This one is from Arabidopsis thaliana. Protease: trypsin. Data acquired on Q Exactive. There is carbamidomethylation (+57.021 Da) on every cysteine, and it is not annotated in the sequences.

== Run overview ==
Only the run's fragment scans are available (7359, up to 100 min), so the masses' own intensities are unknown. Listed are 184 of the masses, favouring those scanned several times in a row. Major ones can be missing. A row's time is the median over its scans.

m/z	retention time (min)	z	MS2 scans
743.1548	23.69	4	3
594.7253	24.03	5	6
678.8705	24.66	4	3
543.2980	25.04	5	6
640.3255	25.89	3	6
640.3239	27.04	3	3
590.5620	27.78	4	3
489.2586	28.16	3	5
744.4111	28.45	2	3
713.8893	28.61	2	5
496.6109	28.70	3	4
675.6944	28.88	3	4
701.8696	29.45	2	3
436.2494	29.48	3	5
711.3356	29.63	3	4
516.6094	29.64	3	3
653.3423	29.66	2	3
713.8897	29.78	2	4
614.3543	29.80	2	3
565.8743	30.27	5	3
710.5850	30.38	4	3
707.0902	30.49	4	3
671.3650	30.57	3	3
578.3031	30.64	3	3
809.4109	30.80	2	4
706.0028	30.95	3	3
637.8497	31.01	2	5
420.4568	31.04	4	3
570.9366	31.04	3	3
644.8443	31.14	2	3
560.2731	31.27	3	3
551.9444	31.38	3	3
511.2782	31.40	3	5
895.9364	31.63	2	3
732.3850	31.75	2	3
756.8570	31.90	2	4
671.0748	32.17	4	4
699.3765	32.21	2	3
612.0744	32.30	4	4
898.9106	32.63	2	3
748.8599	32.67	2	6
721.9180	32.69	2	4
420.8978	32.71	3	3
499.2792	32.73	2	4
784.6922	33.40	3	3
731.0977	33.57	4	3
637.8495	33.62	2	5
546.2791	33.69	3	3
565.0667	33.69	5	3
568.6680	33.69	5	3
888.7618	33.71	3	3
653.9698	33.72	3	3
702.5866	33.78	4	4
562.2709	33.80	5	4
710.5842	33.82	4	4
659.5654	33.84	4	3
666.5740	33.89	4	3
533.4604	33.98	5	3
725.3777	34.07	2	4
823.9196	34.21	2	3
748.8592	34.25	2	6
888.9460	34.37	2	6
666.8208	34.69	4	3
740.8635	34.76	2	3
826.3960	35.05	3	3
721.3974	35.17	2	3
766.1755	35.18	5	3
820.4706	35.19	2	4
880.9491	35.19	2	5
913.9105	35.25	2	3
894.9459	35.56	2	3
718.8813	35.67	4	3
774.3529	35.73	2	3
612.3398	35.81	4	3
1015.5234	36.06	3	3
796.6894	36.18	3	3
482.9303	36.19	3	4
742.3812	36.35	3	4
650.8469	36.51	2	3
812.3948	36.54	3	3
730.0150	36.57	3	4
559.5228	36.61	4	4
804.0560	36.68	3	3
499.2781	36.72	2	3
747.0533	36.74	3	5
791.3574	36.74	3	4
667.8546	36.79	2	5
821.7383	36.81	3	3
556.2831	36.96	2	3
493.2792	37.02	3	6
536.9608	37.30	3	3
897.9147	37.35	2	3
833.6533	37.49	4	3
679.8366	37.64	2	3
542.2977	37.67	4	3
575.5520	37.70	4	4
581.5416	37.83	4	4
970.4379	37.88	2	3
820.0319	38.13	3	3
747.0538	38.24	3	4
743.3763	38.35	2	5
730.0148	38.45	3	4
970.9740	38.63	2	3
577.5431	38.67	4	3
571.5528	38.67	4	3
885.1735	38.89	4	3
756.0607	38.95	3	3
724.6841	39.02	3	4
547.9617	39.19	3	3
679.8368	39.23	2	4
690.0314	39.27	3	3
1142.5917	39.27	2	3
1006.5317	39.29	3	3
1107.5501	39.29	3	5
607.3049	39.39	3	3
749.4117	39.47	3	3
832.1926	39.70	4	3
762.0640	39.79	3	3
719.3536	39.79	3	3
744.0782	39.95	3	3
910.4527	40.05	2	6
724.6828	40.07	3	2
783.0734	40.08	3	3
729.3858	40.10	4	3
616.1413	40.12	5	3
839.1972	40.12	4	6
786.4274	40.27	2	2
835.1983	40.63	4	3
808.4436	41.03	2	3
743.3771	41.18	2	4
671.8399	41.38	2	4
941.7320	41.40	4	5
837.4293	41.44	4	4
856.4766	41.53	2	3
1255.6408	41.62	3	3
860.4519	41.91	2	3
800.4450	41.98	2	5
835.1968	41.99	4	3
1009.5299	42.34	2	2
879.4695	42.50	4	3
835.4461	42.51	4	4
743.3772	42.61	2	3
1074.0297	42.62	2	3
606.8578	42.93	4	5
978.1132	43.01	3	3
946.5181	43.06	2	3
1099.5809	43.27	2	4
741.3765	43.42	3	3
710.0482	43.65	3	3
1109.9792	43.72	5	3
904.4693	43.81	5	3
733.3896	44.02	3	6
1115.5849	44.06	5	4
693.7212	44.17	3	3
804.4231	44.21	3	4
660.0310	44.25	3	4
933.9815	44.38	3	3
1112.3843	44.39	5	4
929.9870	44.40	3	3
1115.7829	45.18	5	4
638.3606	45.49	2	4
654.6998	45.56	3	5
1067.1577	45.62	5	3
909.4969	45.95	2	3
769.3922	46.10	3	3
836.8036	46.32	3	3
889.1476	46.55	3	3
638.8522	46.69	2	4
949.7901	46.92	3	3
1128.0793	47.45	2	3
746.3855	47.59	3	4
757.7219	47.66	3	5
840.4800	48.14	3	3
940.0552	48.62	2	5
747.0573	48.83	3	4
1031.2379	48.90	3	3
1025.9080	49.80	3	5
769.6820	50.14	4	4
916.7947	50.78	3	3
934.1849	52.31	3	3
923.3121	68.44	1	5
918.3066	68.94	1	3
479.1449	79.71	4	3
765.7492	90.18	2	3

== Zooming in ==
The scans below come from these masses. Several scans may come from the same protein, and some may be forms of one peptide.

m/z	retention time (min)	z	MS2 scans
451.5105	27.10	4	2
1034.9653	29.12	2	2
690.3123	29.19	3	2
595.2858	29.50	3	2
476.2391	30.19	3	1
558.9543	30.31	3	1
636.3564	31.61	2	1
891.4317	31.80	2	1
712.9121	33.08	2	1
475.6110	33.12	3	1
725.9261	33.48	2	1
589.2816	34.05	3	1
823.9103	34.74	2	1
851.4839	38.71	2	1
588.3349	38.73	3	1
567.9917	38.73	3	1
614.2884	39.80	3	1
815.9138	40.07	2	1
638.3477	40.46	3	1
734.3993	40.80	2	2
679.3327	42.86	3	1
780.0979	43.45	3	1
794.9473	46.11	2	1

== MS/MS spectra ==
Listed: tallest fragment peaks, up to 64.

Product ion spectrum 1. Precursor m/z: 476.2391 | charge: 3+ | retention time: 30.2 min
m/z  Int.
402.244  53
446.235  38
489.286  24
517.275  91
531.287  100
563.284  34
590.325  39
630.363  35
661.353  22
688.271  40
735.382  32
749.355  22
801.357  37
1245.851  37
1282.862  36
Call: KDFTAEGFEVQR
Confidence: 0.90
Other possibilities: none found
Interpreted peaks: 531.287 [y4]; 402.244 [y3]; 563.284 [b5]; 735.382 [y6]; 749.355 [b7]

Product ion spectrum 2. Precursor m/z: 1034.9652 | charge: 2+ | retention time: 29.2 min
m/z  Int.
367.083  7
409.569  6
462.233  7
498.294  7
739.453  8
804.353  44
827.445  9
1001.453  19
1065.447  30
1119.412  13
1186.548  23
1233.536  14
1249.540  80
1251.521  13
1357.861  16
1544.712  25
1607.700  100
Call: SFINPSSSPSPSETENM[Oxidation]NK
Confidence: 0.60
Other possibilities: none found
Interpreted peaks: 1607.700 [y15]; 1249.540 [y11]; 804.353 [y15^2]; 1065.447 [y9]; 1001.453 [y9-CH4SO]; 462.233 [b4]

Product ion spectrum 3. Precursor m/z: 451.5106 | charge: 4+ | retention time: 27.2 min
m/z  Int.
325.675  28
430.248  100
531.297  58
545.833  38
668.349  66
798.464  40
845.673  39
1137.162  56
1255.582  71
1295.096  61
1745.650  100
Call: LVQKEDPVILHTPTGR
Confidence: 0.90
Other possibilities: none found
Interpreted peaks: 430.248 [y4]; 668.349 [y6]; 531.297 [y5]; 545.833 [y10^2]; 325.675 [y6-H2O^2]

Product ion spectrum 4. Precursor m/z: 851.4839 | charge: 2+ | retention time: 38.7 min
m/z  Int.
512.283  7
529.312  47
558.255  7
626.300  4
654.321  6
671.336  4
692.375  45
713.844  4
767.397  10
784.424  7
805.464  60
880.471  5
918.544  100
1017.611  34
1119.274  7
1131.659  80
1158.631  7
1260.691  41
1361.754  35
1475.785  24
Call: LLNTENVILYPVSAR
Confidence: 0.99
Other possibilities: none found
Interpreted peaks: 918.544 [y8]; 1131.659 [y10]; 805.464 [y7]; 529.312 [y5]; 692.375 [y6]; 1260.691 [y11]; 1361.754 [y12]; 1017.611 [y9]; 1475.785 [y13]; 767.397 [b7-NH3]; 512.283 [y5-NH3]; 784.424 [b7]; 880.471 [b8-NH3]

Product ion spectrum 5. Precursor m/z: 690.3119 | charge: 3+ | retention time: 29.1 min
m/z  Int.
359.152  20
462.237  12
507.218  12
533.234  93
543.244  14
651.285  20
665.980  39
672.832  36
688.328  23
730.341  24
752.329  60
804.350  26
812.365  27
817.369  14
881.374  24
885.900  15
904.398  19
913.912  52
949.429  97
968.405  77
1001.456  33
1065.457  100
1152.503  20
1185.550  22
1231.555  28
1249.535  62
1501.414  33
Call: SFINPSSSPSPSETENM[Oxidation]NK
Confidence: 0.90
Other possibilities: none found
Interpreted peaks: 1065.457 [y9]; 533.234 [y9^2]; 968.405 [y8]; 1249.535 [y11]; 752.329 [y6]; 1001.456 [y9-CH4SO]; 804.350 [y15^2]; 881.374 [y7]; 688.328 [y6-CH4SO]; 1185.550 [y11-CH4SO]; 651.285 [y5]; 1152.503 [y10]; 543.244 [int PSSSPS]; 817.369 [y7-CH4SO]; 462.237 [b4]

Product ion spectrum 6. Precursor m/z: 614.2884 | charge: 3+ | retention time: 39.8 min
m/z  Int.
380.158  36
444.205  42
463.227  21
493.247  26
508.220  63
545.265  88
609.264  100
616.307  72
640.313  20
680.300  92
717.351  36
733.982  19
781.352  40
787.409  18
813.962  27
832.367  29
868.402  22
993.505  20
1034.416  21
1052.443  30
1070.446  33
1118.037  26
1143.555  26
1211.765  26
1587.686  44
Call: FLYSFLDSSTATGM[Oxidation]ER
Confidence: 0.90
Other possibilities: none found
Interpreted peaks: 609.264 [y5]; 680.300 [y6]; 545.265 [y5-CH4SO]; 616.307 [y6-CH4SO]; 508.220 [y4]; 781.352 [y7]; 717.351 [y7-CH4SO]; 1070.446 [y10]; 1052.443 [y10-H2O]; 1143.555 [b10-H2O]; 493.247 [b4-H2O]; 640.313 [b5-H2O]

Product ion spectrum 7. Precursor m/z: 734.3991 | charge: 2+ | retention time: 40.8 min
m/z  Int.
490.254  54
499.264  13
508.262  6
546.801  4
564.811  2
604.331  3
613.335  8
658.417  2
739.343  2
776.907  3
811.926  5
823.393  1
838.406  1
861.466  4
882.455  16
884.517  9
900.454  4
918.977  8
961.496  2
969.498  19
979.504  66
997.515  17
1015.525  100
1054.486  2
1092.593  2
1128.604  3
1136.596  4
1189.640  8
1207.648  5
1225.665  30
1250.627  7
Call: unassigned

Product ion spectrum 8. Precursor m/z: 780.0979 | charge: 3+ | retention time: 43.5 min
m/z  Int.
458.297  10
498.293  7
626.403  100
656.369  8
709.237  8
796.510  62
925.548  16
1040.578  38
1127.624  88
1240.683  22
Call: VDIASAVGASGVALSDEGLPAIVAR
Confidence: 0.90
Other possibilities: none found
Interpreted peaks: 626.403 [y6]; 1127.624 [y11]; 796.510 [y8]; 1040.578 [y10]; 1240.683 [y12]; 925.548 [y9]; 656.369 [b7]

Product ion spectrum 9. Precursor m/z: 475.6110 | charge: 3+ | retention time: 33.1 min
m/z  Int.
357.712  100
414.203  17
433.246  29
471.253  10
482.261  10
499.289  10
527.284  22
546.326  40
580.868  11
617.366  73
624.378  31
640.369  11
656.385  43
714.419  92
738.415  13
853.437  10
Call: VQGEILAPALTNAK
Confidence: 0.99
Other possibilities: none found
Interpreted peaks: 357.712 [y7^2]; 714.419 [y7]; 617.366 [y6]; 546.326 [y5]; 433.246 [y4]; 527.284 [b5]; 414.203 [b4]; 640.369 [b6]; 499.289 [a5]

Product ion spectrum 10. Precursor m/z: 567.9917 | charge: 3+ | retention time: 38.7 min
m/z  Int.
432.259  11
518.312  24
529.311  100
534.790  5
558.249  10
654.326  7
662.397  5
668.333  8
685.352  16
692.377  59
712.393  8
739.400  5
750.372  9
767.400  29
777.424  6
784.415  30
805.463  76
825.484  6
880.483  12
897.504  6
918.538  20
The same neutral mass as scan 4, in a different charge state and at about the same time. Shared peaks include that scan's b7, y5, y6, y7 and y8.
Call: LLNTENVILYPVSAR
Confidence: 0.90
Other possibilities: none found
Interpreted peaks: 529.311 [y5]; 805.463 [y7]; 692.377 [y6]; 784.415 [b7]; 767.400 [b7-NH3]; 918.538 [y8]; 685.352 [b6]; 880.483 [b8-NH3]; 432.259 [y4]; 668.333 [b6-NH3]; 897.504 [b8]

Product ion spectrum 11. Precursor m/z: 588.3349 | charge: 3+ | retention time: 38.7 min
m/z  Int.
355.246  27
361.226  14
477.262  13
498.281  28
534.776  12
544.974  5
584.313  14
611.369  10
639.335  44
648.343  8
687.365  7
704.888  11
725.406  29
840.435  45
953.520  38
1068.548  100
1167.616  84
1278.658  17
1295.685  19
Call: LQLLQVDIDNLHVSR
Confidence: 0.99
Other possibilities: none found
Interpreted peaks: 1068.548 [y9]; 1167.616 [y10]; 840.435 [y7]; 639.335 [y11-H2O^2]; 953.520 [y8]; 725.406 [y6]; 498.281 [y4]; 1295.685 [y11]; 1278.658 [y11-NH3]; 361.226 [y3]; 584.313 [y10^2]; 477.262 [y8^2]; 534.776 [y9^2]; 704.888 [y12^2]; 611.369 [y5]; 648.343 [y11^2]

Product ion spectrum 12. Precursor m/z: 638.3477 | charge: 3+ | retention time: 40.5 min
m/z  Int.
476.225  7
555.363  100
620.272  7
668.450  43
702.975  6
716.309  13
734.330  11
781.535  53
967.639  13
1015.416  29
Call: NTLM[Oxidation]GSNPDSVLLPLVAR
Confidence: 0.90
Other possibilities: none found
Interpreted peaks: 555.363 [y5]; 781.535 [y7]; 668.450 [y6]; 1015.416 [b10-H2O]; 967.639 [y9]; 716.309 [b7-H2O]; 734.330 [b7]; 620.272 [b6]; 476.225 [b4]

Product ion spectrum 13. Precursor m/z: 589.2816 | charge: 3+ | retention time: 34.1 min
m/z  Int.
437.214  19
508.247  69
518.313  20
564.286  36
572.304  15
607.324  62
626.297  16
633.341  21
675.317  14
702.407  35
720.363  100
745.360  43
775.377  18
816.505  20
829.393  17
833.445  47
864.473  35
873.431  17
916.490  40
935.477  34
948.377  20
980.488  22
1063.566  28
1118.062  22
Call: FESQFFM[Oxidation]ISDTNKR
Confidence: 0.99
Other possibilities: none found
Interpreted peaks: 720.363 [y6]; 833.445 [y7]; 745.360 [y12^2]; 916.490 [y8-CH4SO]; 564.286 [y9^2]; 980.488 [y8]; 633.341 [y5]; 518.313 [y4]

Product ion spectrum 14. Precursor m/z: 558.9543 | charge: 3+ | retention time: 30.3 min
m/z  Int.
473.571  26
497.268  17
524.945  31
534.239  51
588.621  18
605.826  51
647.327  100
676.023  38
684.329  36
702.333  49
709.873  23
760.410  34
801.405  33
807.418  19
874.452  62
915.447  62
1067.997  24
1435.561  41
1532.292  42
Call: KVEEESVNLLEEEK
Confidence: 0.90
Other possibilities: none found
Interpreted peaks: 647.327 [y5]; 874.452 [y7]; 915.447 [b8]; 534.239 [y4]; 702.333 [b6]; 684.329 [b6-H2O]; 760.410 [y6]; 801.405 [b7]

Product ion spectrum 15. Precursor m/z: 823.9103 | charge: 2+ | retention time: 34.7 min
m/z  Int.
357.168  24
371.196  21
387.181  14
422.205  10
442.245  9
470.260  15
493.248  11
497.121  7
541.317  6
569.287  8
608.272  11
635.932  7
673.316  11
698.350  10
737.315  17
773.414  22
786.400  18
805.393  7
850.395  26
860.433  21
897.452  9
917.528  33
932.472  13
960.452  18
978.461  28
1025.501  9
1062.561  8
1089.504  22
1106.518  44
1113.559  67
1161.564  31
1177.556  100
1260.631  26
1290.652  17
Call: VADALAQQLEDAM[Oxidation]QK
Confidence: 0.99
Other possibilities: none found
Interpreted peaks: 1177.556 [y10]; 1113.559 [y10-CH4SO]; 1106.518 [y9]; 978.461 [y8]; 850.395 [y7]; 1089.504 [y9-NH3]; 371.196 [int QLE]; 786.400 [y7-CH4SO]; 960.452 [y8-H2O]; 1290.652 [y11]; 737.315 [y6]; 470.260 [b5]; 608.272 [y5]; 673.316 [y6-CH4SO]; 493.248 [y4]; 422.205 [y3]

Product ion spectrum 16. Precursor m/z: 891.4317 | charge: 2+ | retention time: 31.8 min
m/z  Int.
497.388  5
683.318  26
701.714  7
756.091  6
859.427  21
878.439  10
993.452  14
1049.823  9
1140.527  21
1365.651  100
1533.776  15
Call: IVGM[Oxidation]PQFDGSSGLSNTR
Confidence: 0.90
Other possibilities: none found
Interpreted peaks: 1365.651 [y13]; 683.318 [y13^2]; 859.427 [precursor-CH4SO^2]; 1140.527 [y11]; 993.452 [y10]; 878.439 [y9]

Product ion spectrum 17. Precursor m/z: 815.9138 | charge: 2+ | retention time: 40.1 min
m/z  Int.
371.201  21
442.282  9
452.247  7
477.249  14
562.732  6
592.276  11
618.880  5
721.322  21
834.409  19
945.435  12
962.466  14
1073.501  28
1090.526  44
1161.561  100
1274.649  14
Relative to scan 15, this peptide measures about 15.99 Da lighter. Shifted by that mass: that scan's y4 to 477.249, y5 to 592.276, y6 to 721.322, y7 to 834.409, y8 to 962.466.
Call: VADALAQQLEDAMQK
Confidence: 0.99
Other possibilities: none found
Interpreted peaks: 1161.561 [y10]; 1090.526 [y9]; 1073.501 [y9-NH3]; 721.322 [y6]; 834.409 [y7]; 1274.649 [y11]; 962.466 [y8]; 477.249 [y4]; 945.435 [y8-NH3]; 592.276 [y5]

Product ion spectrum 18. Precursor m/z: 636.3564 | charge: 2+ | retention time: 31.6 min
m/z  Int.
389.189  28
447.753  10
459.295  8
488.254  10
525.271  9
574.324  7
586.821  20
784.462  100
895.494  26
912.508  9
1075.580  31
Call: VPYQPIDAQLK
Confidence: 0.99
Other possibilities: none found
Interpreted peaks: 784.462 [y7]; 1075.580 [y9]; 895.494 [y8-NH3]; 586.821 [y10^2]; 447.753 [y8-H2O^2]; 488.254 [b4]; 912.508 [y8]; 525.271 [int PIDAQ]; 459.295 [y4]; 574.324 [y5]

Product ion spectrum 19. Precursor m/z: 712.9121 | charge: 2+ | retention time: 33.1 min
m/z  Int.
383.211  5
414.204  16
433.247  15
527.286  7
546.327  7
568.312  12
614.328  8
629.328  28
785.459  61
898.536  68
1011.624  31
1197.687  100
Same neutral mass as scan 9, at another charge and at about the same time. Recurring here: that scan's b4, b5, y4 and y5.
Call: VQGEILAPALTNAK
Confidence: 0.90
Other possibilities: none found
Interpreted peaks: 1197.687 [y12]; 898.536 [y9]; 785.459 [y8]; 1011.624 [y10]; 414.204 [b4]; 433.247 [y4]; 568.312 [int PALTNA]; 527.286 [b5]; 546.327 [y5]

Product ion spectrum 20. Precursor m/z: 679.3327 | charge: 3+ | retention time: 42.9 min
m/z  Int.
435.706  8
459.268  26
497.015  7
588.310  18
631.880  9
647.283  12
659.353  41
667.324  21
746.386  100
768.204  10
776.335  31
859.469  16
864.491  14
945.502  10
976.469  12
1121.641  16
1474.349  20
Call: M[Oxidation]ALWEEISSNLSAEGINR
Confidence: 0.90
Other possibilities: none found
Interpreted peaks: 746.386 [y7]; 659.353 [y6]; 776.335 [b6]; 459.268 [y4]; 588.310 [y5]; 859.469 [y8]; 647.283 [b5]; 976.469 [b8]

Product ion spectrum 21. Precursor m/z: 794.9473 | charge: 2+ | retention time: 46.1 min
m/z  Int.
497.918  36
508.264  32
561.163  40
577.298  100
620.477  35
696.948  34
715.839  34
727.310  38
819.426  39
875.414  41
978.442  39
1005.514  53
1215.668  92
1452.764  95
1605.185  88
Call: LLFPLWELPVM[Oxidation]SK
Confidence: 0.90
Other possibilities: none found
Interpreted peaks: 577.298 [y5]; 1215.668 [y10]; 1005.514 [y8]; 819.426 [y7]

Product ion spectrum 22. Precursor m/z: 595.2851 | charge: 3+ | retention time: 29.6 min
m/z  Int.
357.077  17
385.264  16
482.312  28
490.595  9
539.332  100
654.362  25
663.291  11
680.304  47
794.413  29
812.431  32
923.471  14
Call: KM[Oxidation]EQFYEGTDGPPLR
Confidence: 0.90
Other possibilities: none found
Interpreted peaks: 539.332 [y5]; 812.431 [y8]; 794.413 [y8-H2O]; 482.312 [y4]; 654.362 [y6]; 923.471 [y9-H2O]; 663.291 [b5-NH3]

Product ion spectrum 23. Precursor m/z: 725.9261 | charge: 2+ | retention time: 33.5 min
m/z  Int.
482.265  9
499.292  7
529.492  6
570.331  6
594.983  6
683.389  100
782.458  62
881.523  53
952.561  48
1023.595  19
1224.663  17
Call: LLSNAAVVPSPNLR
Confidence: 0.99
Other possibilities: none found
Interpreted peaks: 683.389 [y6]; 782.458 [y7]; 881.523 [y8]; 952.561 [b10]; 1023.595 [y10]; 1224.663 [y12]; 482.265 [b5-NH3]; 499.292 [b5]; 570.331 [b6]

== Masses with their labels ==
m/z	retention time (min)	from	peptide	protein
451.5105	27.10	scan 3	LVQKEDPVILHTPTGR	TIC100
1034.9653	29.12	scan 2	SFINPSSSPSPSETENM[Oxidation]NK (uncertain)	RNJ, if the peptide is right
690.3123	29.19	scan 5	SFINPSSSPSPSETENM[Oxidation]NK	RNJ
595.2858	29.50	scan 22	KM[Oxidation]EQFYEGTDGPPLR	RNJ
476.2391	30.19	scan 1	KDFTAEGFEVQR	ER membrane protein complex subunit 1 (A0A7G2FBW7)
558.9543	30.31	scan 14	KVEEESVNLLEEEK	MRL1
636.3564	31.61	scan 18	VPYQPIDAQLK	TPP2
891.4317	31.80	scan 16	IVGM[Oxidation]PQFDGSSGLSNTR	NUP155
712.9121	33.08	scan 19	VQGEILAPALTNAK	FZL
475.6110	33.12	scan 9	VQGEILAPALTNAK	FZL
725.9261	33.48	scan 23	LLSNAAVVPSPNLR	NUP155
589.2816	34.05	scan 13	FESQFFM[Oxidation]ISDTNKR	TPP2
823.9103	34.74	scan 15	VADALAQQLEDAM[Oxidation]QK	FZL
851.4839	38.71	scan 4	LLNTENVILYPVSAR	FZL
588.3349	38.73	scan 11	LQLLQVDIDNLHVSR	FZL
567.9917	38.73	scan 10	LLNTENVILYPVSAR	FZL
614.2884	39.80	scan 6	FLYSFLDSSTATGM[Oxidation]ER	FZL
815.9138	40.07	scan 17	VADALAQQLEDAMQK	FZL
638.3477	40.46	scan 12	NTLM[Oxidation]GSNPDSVLLPLVAR	FZL
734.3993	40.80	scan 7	not assigned	-
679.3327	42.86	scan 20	M[Oxidation]ALWEEISSNLSAEGINR	RNJ
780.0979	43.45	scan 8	VDIASAVGASGVALSDEGLPAIVAR	FZL
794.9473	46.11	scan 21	LLFPLWELPVM[Oxidation]SK	NUP155

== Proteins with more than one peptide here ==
- Scans 4, 6, 8, 9, 10, 11, 12, 15, 17 and 19: 7 peptides of Probable transmembrane GTPase FZO-like, chloroplastic (FZL, Q1KPV0). These scans cover residues 147-189, 509-523, 561-576, 684-697, 834-848 and 893-907 of its 912 residues.
- Scans 5, 20 and 22: 3 peptides of Ribonuclease J (RNJ, Q84W56). These scans cover residues 97-111, 763-781 and 847-864 of its 911 residues. Scan 2 may belong here too.
- Scans 13 and 18: 2 peptides of Tripeptidyl-peptidase 2 (TPP2, F4JVN6). These scans cover residues 915-925 and 973-986 of its 1380 residues.
- Scans 16, 21 and 23: 3 peptides of Nuclear pore complex protein NUP155 (NUP155, F4HXV6). These scans cover residues 615-631, 664-676 and 1356-1369 of its 1464 residues.